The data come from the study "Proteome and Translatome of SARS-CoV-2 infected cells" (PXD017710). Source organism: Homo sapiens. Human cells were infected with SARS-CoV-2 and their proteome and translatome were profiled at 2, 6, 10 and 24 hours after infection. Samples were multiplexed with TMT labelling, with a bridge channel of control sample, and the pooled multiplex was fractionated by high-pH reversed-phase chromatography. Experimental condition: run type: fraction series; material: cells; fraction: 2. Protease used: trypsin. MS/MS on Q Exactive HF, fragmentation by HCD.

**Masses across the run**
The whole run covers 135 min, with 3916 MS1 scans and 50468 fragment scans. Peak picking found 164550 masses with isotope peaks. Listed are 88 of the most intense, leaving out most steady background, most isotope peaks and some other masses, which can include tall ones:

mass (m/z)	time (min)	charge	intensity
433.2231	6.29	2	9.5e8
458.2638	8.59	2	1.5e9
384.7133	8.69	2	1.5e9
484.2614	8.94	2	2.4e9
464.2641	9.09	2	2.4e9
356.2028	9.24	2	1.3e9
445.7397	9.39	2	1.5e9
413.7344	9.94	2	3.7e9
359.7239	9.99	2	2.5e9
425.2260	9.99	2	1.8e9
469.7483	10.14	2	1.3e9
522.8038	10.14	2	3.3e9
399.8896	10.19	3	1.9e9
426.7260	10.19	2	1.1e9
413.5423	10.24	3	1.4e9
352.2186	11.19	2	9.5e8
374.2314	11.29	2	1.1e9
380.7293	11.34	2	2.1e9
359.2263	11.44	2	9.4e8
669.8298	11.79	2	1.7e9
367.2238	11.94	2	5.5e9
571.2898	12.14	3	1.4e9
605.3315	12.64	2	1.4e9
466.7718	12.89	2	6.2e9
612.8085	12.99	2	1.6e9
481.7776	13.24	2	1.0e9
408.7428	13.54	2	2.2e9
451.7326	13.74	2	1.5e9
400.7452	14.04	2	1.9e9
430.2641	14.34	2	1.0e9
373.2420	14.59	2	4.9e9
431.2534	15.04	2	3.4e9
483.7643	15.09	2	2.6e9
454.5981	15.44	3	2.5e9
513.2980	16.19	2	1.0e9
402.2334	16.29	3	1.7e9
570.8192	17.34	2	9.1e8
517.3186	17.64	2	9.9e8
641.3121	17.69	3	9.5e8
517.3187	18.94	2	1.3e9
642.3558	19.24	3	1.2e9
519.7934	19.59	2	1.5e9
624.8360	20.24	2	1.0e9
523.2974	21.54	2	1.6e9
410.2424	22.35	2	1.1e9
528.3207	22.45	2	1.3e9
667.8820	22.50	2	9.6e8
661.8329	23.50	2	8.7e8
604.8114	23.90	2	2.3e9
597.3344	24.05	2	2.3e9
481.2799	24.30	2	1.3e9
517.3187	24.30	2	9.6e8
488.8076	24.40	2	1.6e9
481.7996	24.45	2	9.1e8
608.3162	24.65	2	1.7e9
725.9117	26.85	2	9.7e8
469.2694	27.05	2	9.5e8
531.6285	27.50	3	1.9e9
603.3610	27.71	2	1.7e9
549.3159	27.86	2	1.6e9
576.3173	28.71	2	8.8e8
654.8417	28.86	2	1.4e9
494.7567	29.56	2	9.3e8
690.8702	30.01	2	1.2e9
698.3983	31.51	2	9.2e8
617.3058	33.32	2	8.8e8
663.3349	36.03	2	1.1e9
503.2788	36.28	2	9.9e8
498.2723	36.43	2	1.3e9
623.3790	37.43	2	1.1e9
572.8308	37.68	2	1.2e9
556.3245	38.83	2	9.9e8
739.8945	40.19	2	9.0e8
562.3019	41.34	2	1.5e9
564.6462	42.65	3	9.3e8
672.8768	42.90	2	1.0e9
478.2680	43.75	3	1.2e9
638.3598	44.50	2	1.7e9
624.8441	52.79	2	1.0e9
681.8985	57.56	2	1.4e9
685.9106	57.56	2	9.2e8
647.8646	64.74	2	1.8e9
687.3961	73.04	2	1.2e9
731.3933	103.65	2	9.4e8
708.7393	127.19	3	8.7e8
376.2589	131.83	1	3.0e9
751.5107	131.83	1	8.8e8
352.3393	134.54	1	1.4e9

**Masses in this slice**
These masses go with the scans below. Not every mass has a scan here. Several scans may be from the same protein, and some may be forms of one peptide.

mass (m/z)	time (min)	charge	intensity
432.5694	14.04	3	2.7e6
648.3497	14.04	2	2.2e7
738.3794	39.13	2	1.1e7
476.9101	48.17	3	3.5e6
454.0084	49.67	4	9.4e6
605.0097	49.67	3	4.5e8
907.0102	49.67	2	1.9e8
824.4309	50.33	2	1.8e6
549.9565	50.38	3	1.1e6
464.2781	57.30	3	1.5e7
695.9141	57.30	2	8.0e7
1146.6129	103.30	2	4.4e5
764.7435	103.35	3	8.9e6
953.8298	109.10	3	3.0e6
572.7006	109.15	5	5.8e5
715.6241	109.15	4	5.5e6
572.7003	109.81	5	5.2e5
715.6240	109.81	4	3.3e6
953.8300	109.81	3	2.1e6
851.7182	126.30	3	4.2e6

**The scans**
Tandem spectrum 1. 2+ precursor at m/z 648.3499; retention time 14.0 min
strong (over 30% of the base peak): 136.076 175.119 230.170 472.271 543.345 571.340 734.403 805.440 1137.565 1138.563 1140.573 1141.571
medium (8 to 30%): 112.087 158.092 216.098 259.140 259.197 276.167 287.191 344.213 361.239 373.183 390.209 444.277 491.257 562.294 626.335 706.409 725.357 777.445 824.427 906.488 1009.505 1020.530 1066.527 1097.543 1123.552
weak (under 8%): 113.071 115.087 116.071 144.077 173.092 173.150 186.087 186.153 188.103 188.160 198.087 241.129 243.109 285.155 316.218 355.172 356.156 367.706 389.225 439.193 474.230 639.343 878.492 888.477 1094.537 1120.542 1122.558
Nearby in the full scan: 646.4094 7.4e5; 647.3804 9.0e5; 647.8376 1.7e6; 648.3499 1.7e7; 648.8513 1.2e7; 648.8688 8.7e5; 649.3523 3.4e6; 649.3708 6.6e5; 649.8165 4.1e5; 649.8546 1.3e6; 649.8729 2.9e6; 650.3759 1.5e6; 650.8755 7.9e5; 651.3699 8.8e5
Fragment annotation: 175.119 = y1 +R | 276.167 = y2 +T | 390.209 = y3 +N | 491.257 = y4 +T | 562.294 = y5 +A | 725.357 = y6 +Y | 824.427 = y7 +V | 1009.505 = y9 +GQ | 287.191 = b1 +(+229.16)-G | 344.213 = b2 +G | 472.271 = b3 +Q | 571.340 = b4 +V | 734.403 = b5 +Y | 805.440 = b6 +A | 906.488 = b7 +T | 1020.530 = b8 +N | 158.092 = y1-17 | 259.140 = y2-17 | 373.183 = y3-17 | 474.230 = y4-17 | 888.477 = b7-18 | 259.197 = a1 | 316.218 = a2 | 444.277 = a3 | 543.345 = a4 | 706.409 = a5 | 777.445 = a6 | 878.492 = a7 | 639.343 = precursor-18^2 | 173.092 = int. AT | 186.087 = int. GQ | 188.103 = int. TN-28 | 198.087 = int. TN-18 | 216.098 = int. TN | 285.155 = int. GQV | 112.087 = R-17 immonium | 136.076 = Y immonium | 230.170 = tag ion
Proposed peptide: (+229.16)-GGQVYATNTR [very strong]
From: Protein transport protein Sec24D (SEC24D, O94855)

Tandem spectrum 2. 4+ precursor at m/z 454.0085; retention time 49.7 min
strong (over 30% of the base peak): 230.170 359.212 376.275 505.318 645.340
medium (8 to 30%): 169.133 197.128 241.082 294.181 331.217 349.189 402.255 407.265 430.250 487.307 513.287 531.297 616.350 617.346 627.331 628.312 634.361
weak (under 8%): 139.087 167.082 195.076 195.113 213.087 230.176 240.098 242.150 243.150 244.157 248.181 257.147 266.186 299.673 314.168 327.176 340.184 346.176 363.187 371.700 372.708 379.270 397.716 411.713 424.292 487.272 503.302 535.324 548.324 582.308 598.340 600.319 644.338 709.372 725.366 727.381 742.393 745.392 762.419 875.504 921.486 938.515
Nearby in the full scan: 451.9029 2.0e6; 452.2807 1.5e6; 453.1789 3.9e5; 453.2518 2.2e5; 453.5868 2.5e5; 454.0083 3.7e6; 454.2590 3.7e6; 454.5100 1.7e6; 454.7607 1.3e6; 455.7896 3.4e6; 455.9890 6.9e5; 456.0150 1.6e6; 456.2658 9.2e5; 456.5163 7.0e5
Fragment annotation: 376.275 = y1 +K(+229.16) | 505.318 = y2 +E | 634.361 = y3 +E | 762.419 = y4 +Q | 875.504 = y5 +I | 359.212 = b1 +(+229.16)-E | 430.250 = b2 +A | 531.297 = b3 +T | 645.340 = b4 +N | 742.393 = b5 +P | 938.515 = b7 +PV | 487.307 = y2-18 | 244.157 = y2-18^2 | 616.350 = y3-18 | 745.392 = y4-17 | 372.708 = y4-18^2 | 513.287 = b3-18 | 627.331 = b4-18 | 628.312 = b4-17 | 725.366 = b5-17 | 921.486 = b7-17 | 331.217 = a1 | 402.255 = a2 | 503.302 = a3 | 617.346 = a4 | 169.133 = int. PV-28 | 195.113 = int. PP | 197.128 = int. PV | 242.150 = int. IQ | 294.181 = int. PPV | 407.265 = int. PPVI | 535.324 = int. PPVIQ | 230.170 = tag ion
Proposed peptide: (+229.16)-EATNPPVIQEEK(+229.16) [very strong]
From: Protein disulfide-isomerase A3 (PDIA3, P30101)

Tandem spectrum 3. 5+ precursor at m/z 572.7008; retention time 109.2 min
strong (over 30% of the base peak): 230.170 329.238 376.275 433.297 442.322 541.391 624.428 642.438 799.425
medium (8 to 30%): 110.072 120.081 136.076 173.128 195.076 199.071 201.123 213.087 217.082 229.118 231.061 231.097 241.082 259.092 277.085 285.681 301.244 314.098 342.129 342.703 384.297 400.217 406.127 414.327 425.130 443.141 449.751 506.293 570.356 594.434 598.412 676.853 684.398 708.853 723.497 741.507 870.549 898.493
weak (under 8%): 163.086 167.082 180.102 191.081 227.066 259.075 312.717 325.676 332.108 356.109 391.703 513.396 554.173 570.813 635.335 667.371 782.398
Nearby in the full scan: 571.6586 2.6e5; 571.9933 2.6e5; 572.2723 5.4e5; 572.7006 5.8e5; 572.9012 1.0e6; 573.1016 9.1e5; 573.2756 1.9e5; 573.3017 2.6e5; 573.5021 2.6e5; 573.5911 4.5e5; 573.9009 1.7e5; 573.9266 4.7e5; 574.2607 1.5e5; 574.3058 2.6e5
Fragment annotation: 376.275 = y1 +K(+229.16) | 433.297 = y2 +G | 570.356 = y3 +H | 285.681 = y3^2 | 684.398 = y4 +N | 342.703 = y4^2 | 799.425 = y5 +D | 400.217 = y5^2 | 898.493 = y6 +V | 449.751 = y6^2 | 506.293 = y7^2 +L | 570.813 = y8^2 +E | 635.335 = y9^2 +E | 708.853 = y10^2 +M(+15.99) | 329.238 = b1 +(+229.16)-V | 442.322 = b2 +L | 541.391 = b3 +V | 642.438 = b4 +T | 741.507 = b5 +V | 870.549 = b6 +E | 667.371 = y4-17 | 782.398 = y5-17 | 391.703 = y5-17^2 | 676.853 = y10-64^2 | 624.428 = b4-18 | 723.497 = b5-18 | 301.244 = a1 | 414.327 = a2 | 513.396 = a3 | 173.128 = int. VT-28 | 199.071 = int. DT-18 | 201.123 = int. VT | 217.082 = int. DT | 229.118 = int. VE | 231.061 = int. DD | 231.097 = int. EE-28 | 241.082 = int. EE-18 | 259.075 = int. M(+15.99)E-18 | 259.092 = int. EE | 277.085 = int. M(+15.99)E | 314.098 = int. DDT-18 | 332.108 = int. DDT | 406.127 = int. M(+15.99)EE | 110.072 = H immonium | 230.170 = tag ion
Proposed peptide: (+229.16)-VLVTVEEDDTIM(+15.99)EELVDNHGK(+229.16) [very strong]
From: N-acetylneuraminate-9-phosphate synthase (NANS, Q9NR45)

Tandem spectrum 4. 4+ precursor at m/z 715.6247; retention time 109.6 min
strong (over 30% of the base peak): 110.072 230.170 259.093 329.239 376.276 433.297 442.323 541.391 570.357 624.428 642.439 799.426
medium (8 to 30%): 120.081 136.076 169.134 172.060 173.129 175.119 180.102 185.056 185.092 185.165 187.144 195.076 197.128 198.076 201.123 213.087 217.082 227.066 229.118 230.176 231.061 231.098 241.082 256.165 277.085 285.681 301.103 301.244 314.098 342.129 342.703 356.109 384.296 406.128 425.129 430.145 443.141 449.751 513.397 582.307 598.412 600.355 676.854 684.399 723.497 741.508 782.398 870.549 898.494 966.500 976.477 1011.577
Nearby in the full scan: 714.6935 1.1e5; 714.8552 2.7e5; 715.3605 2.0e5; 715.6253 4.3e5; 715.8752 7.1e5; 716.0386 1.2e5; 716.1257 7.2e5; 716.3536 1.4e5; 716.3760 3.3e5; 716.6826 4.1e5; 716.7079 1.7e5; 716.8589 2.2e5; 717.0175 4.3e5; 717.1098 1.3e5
Same neutral mass as scan 3, in a different charge state and at about the same time. The peaks in common include scan 3's y2, y3, y3^2, y4, y4^2, y5, y6 and y6^2.
Fragment annotation: 376.276 = y1 +K(+229.16) | 433.297 = y2 +G | 570.357 = y3 +H | 285.681 = y3^2 | 684.399 = y4 +N | 342.703 = y4^2 | 799.426 = y5 +D | 898.494 = y6 +V | 449.751 = y6^2 | 1011.577 = y7 +L | 329.239 = b1 +(+229.16)-V | 442.323 = b2 +L | 541.391 = b3 +V | 642.439 = b4 +T | 741.508 = b5 +V | 870.549 = b6 +E | 782.398 = y5-17 | 624.428 = b4-18 | 723.497 = b5-18 | 301.244 = a1 | 513.397 = a3 | 173.129 = int. VT-28 | 201.123 = int. VT | 217.082 = int. DT | 229.118 = int. VE | 231.061 = int. DD | 231.098 = int. EE-28 | 241.082 = int. EE-18 | 259.093 = int. EE | 277.085 = int. M(+15.99)E | 406.128 = int. M(+15.99)EE | 110.072 = H immonium | 230.170 = tag ion
Proposed peptide: (+229.16)-VLVTVEEDDTIM(+15.99)EELVDNHGK(+229.16) [very strong]
From: N-acetylneuraminate-9-phosphate synthase (NANS, Q9NR45)

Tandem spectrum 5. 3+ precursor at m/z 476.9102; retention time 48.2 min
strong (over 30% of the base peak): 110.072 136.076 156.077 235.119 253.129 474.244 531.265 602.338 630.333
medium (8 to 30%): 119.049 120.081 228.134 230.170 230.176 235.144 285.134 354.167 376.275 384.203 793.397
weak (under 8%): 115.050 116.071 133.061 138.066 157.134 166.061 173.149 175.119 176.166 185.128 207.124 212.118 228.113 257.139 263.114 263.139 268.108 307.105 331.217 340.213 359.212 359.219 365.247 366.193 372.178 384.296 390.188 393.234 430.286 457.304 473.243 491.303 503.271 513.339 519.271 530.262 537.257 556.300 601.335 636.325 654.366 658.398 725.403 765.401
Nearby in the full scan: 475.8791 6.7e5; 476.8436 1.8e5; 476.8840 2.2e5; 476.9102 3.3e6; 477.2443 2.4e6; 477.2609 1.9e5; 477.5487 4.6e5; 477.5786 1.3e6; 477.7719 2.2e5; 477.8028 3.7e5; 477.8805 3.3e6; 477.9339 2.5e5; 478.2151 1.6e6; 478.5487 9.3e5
Fragment annotation: 156.077 = y1 +H | 253.129 = y2 +P | 390.188 = y3 +H | 537.257 = y4 +F | 636.325 = y5 +V | 359.212 = b1 +(+229.16)-E | 474.244 = b2 +D | 531.265 = b3 +G | 630.333 = b4 +V | 793.397 = b5 +Y | 138.066 = y1-18 | 235.119 = y2-18 | 372.178 = y3-18 | 331.217 = a1 | 503.271 = a3 | 602.338 = a4 | 765.401 = a5 | 235.144 = int. VY-28 | 257.139 = int. FH-28 | 263.139 = int. VY | 285.134 = int. FH | 384.203 = int. VFH | 110.072 = H immonium | 120.081 = F immonium | 136.076 = Y immonium | 230.170 = tag ion
Proposed peptide: (+229.16)-EDGVYVFHPH [very strong]
From: WD repeat-containing protein 76 (WDR76, Q9H967)

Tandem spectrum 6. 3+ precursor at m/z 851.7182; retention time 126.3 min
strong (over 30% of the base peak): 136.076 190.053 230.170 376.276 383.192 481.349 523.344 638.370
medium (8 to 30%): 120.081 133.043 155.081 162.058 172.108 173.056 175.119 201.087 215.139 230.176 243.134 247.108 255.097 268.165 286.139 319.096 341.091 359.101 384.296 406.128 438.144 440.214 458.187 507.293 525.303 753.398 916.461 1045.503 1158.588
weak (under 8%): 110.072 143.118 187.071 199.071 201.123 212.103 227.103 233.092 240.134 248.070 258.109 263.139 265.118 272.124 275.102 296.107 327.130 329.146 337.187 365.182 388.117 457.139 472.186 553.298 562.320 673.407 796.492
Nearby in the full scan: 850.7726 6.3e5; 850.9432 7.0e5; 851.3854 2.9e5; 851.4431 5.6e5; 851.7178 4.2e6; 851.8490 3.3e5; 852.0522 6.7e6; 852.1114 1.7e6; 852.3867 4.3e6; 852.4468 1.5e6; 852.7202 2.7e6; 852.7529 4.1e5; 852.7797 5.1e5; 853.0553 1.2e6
Fragment annotation: 376.276 = y1 +K(+229.16) | 523.344 = y2 +F | 638.370 = y3 +D | 753.398 = y4 +D | 916.461 = y5 +Y | 1045.503 = y6 +E | 1158.588 = y7 +I | 190.053 = b1 +(+42.01)-M(+15.99) | 319.096 = b2 +E | 406.128 = b3 +S | 255.097 = b2-64 | 388.117 = b3-18 | 162.058 = a1 | 155.081 = int. PG | 173.056 = int. DG | 212.103 = int. NP | 215.139 = int. IE-28 | 243.134 = int. IE | 248.070 = int. SC(+57.02) | 268.165 = int. PGL | 286.139 = int. GLD | 383.192 = int. PGLD | 438.144 = int. C(+57.02)YN | 440.214 = int. PGLDG | 553.298 = int. PGLDGI | 120.081 = F immonium | 133.043 = C(cam) immonium | 136.076 = Y immonium | 230.170 = tag ion
Proposed peptide: (+42.01)-M(+15.99)ESC(+57.02)YNPGLDGIIEYDDFK(+229.16) [very strong]
From: Nuclear factor NF-kappa-B p100 subunit (NFKB2, Q00653)

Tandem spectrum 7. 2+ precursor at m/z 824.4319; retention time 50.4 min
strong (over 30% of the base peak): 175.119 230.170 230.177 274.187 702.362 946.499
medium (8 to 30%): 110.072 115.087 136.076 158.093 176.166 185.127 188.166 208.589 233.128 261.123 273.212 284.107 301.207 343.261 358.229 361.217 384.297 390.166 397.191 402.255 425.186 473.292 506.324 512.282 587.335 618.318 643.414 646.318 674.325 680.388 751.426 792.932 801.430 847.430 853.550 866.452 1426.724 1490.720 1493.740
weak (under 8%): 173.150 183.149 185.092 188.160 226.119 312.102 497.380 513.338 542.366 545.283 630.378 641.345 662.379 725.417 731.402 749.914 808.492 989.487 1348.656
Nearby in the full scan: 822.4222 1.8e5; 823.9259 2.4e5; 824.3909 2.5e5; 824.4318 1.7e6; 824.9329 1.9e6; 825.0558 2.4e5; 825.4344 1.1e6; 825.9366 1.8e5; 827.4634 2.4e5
Fragment annotation: 175.119 = y1 +R | 274.187 = y2 +V | 847.430 = y7 | 946.499 = y8 +V | 674.325 = y12^2 | 301.207 = b1 +(+229.16)-A | 402.255 = b2 +T | 473.292 = b3 +A | 587.335 = b4 +N | 702.362 = b5 +D | 801.430 = b6 +V | 158.093 = y1-17 | 646.318 = y5-17 | 273.212 = a1 | 390.166 = int. PYE | 136.076 = Y immonium | 230.170 = tag ion
Proposed peptide: (+229.16)-ATANDVPSPYEVR [very strong]
From: Protein disulfide-isomerase A3 (PDIA3, P30101)

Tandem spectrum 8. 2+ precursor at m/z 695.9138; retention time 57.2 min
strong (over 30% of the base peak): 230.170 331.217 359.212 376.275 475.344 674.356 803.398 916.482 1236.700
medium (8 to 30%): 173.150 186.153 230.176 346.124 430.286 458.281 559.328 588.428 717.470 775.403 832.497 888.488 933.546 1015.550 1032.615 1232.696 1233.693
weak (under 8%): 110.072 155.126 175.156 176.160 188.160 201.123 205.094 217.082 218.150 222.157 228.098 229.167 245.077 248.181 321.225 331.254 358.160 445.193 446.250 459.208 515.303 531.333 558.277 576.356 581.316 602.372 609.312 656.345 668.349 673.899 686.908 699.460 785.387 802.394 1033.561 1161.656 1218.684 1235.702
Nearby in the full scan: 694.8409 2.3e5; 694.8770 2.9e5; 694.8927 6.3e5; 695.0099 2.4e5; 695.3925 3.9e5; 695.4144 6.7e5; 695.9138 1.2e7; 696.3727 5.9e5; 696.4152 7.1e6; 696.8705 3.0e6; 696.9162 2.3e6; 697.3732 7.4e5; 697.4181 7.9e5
Fragment annotation: 376.275 = y1 +K(+229.16) | 475.344 = y2 +V | 588.428 = y3 +I | 717.470 = y4 +E | 832.497 = y5 +D | 933.546 = y6 +T | 1032.615 = y7 +V | 359.212 = b1 +(+229.16)-E | 458.281 = b2 +V | 559.328 = b3 +T | 674.356 = b4 +D | 803.398 = b5 +E | 916.482 = b6 +I | 1015.550 = b7 +V | 699.460 = y4-18 | 656.345 = b4-18 | 785.387 = b5-18 | 331.217 = a1 | 430.286 = a2 | 531.333 = a3 | 775.403 = a5 | 888.488 = a6 | 686.908 = precursor-18^2 | 201.123 = int. VT | 217.082 = int. TD | 245.077 = int. DE | 346.124 = int. TDE | 358.160 = int. DEI | 445.193 = int. VTDE | 459.208 = int. TDEI | 230.170 = tag ion
Proposed peptide: (+229.16)-EVTDEIVK(+229.16) [very strong]
From: Tryptophan--tRNA ligase, cytoplasmic (WARS1, P23381)

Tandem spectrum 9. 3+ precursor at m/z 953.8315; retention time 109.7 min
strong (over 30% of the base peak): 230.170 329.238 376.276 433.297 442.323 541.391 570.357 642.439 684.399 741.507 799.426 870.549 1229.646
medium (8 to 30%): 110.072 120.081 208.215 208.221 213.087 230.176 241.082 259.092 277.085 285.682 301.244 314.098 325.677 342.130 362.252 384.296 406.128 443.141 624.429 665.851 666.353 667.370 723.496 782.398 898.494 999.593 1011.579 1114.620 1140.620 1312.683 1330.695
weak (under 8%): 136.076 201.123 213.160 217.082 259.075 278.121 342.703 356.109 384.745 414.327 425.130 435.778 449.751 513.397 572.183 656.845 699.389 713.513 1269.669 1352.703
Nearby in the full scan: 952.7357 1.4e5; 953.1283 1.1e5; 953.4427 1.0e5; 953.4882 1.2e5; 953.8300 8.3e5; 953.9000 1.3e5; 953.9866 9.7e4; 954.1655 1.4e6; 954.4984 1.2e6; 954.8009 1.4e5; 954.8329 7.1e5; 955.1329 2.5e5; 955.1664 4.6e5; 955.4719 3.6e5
The same neutral mass as scan 4, in a different charge state and at about the same time. The peaks in common include scan 4's y3, y3^2, y4, y4^2, y5, y6, y6^2 and y7.
Fragment annotation: 376.276 = y1 +K(+229.16) | 433.297 = y2 +G | 570.357 = y3 +H | 285.682 = y3^2 | 684.399 = y4 +N | 342.703 = y4^2 | 799.426 = y5 +D | 898.494 = y6 +V | 449.751 = y6^2 | 1011.579 = y7 +L | 1140.620 = y8 +E | 1269.669 = y9 +E | 329.238 = b1 +(+229.16)-V | 442.323 = b2 +L | 541.391 = b3 +V | 642.439 = b4 +T | 741.507 = b5 +V | 870.549 = b6 +E | 999.593 = b7 +E | 1114.620 = b8 +D | 1229.646 = b9 +D | 1330.695 = b10 +T | 667.370 = y4-17 | 782.398 = y5-17 | 1352.703 = y10-64 | 624.429 = b4-18 | 723.496 = b5-18 | 1312.683 = b10-18 | 301.244 = a1 | 414.327 = a2 | 513.397 = a3 | 713.513 = a5 | 201.123 = int. VT | 213.160 = int. LV | 217.082 = int. DT | 241.082 = int. EE-18 | 259.075 = int. M(+15.99)E-18 | 259.092 = int. EE | 277.085 = int. M(+15.99)E | 406.128 = int. M(+15.99)EE | 110.072 = H immonium | 230.170 = tag ion
Proposed peptide: (+229.16)-VLVTVEEDDTIM(+15.99)EELVDNHGK(+229.16) [very strong]
From: N-acetylneuraminate-9-phosphate synthase (NANS, Q9NR45)

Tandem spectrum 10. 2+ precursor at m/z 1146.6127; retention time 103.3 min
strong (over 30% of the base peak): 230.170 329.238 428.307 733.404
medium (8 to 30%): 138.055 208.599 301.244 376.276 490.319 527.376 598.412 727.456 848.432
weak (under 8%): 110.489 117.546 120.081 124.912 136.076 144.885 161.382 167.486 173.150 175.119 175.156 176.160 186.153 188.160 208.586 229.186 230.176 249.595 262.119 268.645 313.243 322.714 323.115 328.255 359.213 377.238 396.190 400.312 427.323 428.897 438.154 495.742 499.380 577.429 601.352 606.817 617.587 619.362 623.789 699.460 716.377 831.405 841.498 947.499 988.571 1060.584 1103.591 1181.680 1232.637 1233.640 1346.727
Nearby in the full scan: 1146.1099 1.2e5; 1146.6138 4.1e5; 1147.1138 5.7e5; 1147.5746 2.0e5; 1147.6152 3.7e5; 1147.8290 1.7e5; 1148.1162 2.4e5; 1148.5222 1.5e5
Fragment annotation: 376.276 = y1 +K(+229.16) | 490.319 = y2 +N | 619.362 = y3 +E | 733.404 = y4 +N | 848.432 = y5 +N(+0.98) | 947.499 = y6 +V | 1060.584 = y7 +I | 329.238 = b1 +(+229.16)-V | 428.307 = b2 +V | 527.376 = b3 +V | 598.412 = b4 +A | 727.456 = b5 +E | 841.498 = b6 +N | 988.571 = b7 +F | 1103.591 = b8 +D | 1232.637 = b9 +E | 601.352 = y3-18 | 716.377 = y4-17 | 831.405 = y5-17 | 301.244 = a1 | 400.312 = a2 | 499.380 = a3 | 699.460 = a5 | 262.119 = int. NF | 120.081 = F immonium | 230.170 = tag ion | 1233.640 = b9 iso1
Proposed peptide: (+229.16)-VVVAENFDEIVN(+0.98)NENK(+229.16) [very strong]
From: Protein disulfide-isomerase A3 (PDIA3, P30101)

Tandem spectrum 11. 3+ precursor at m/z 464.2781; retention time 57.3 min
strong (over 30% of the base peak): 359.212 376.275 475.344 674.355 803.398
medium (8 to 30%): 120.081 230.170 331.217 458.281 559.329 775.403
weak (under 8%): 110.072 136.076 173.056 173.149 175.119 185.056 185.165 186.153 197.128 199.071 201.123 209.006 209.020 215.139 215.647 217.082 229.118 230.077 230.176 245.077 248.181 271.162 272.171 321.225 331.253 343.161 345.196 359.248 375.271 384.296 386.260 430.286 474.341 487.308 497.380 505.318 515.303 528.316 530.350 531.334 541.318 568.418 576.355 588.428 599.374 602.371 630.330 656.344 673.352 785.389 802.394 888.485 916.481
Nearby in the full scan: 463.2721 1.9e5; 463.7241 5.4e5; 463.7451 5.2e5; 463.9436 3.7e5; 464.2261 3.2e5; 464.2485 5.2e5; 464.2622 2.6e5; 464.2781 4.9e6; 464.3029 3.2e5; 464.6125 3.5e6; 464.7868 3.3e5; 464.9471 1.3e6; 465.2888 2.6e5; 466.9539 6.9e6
Same neutral mass as scan 8, in a different charge state and at about the same time. Shared peaks include that scan's b2, b3, b4, b5, b6, y1, y2 and y3.
Fragment annotation: 376.275 = y1 +K(+229.16) | 475.344 = y2 +V | 588.428 = y3 +I | 359.212 = b1 +(+229.16)-E | 458.281 = b2 +V | 559.329 = b3 +T | 674.355 = b4 +D | 803.398 = b5 +E | 916.481 = b6 +I | 359.248 = y1-17 | 541.318 = b3-18 | 656.344 = b4-18 | 785.389 = b5-18 | 331.217 = a1 | 430.286 = a2 | 531.334 = a3 | 775.403 = a5 | 888.485 = a6 | 199.071 = int. TD-18 | 201.123 = int. VT | 217.082 = int. TD | 245.077 = int. DE | 230.170 = tag ion
Proposed peptide: (+229.16)-EVTDEIVK(+229.16) [very strong]
From: Tryptophan--tRNA ligase, cytoplasmic (WARS1, P23381)

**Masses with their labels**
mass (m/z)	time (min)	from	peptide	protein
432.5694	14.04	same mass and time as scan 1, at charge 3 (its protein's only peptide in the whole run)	(+229.16)-GGQVYATNTR	SEC24D (rests on one peptide)
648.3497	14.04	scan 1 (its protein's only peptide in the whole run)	(+229.16)-GGQVYATNTR	SEC24D (rests on one peptide)
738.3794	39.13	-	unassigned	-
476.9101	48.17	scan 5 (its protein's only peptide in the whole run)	(+229.16)-EDGVYVFHPH	WDR76 (rests on one peptide)
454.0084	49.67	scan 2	(+229.16)-EATNPPVIQEEK(+229.16)	PDIA3
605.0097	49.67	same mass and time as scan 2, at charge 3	(+229.16)-EATNPPVIQEEK(+229.16)	PDIA3
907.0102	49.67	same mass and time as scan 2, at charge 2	(+229.16)-EATNPPVIQEEK(+229.16)	PDIA3
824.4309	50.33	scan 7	(+229.16)-ATANDVPSPYEVR	PDIA3
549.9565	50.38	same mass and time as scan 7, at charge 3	(+229.16)-ATANDVPSPYEVR	PDIA3
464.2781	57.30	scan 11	(+229.16)-EVTDEIVK(+229.16)	WARS1
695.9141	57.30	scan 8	(+229.16)-EVTDEIVK(+229.16)	WARS1
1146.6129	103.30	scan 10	(+229.16)-VVVAENFDEIVN(+0.98)NENK(+229.16)	PDIA3
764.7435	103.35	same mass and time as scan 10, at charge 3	(+229.16)-VVVAENFDEIVN(+0.98)NENK(+229.16)	PDIA3
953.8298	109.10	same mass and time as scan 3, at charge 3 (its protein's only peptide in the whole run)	(+229.16)-VLVTVEEDDTIM(+15.99)EELVDNHGK(+229.16)	NANS (rests on one peptide)
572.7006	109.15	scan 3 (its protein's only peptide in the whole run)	(+229.16)-VLVTVEEDDTIM(+15.99)EELVDNHGK(+229.16)	NANS (rests on one peptide)
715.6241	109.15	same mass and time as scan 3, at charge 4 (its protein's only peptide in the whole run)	(+229.16)-VLVTVEEDDTIM(+15.99)EELVDNHGK(+229.16)	NANS (rests on one peptide)
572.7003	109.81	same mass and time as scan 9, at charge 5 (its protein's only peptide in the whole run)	(+229.16)-VLVTVEEDDTIM(+15.99)EELVDNHGK(+229.16)	NANS (rests on one peptide)
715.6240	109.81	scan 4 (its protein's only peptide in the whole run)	(+229.16)-VLVTVEEDDTIM(+15.99)EELVDNHGK(+229.16)	NANS (rests on one peptide)
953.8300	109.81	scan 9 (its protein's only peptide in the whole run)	(+229.16)-VLVTVEEDDTIM(+15.99)EELVDNHGK(+229.16)	NANS (rests on one peptide)
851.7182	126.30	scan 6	(+42.01)-M(+15.99)ESC(+57.02)YNPGLDGIIEYDDFK(+229.16)	NFKB2

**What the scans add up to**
- Scans 2, 7 and 10: 3 peptides of Protein disulfide-isomerase A3 (PDIA3, P30101). These scans cover residues 380-395, 436-448 and 483-494 of its 505 residues.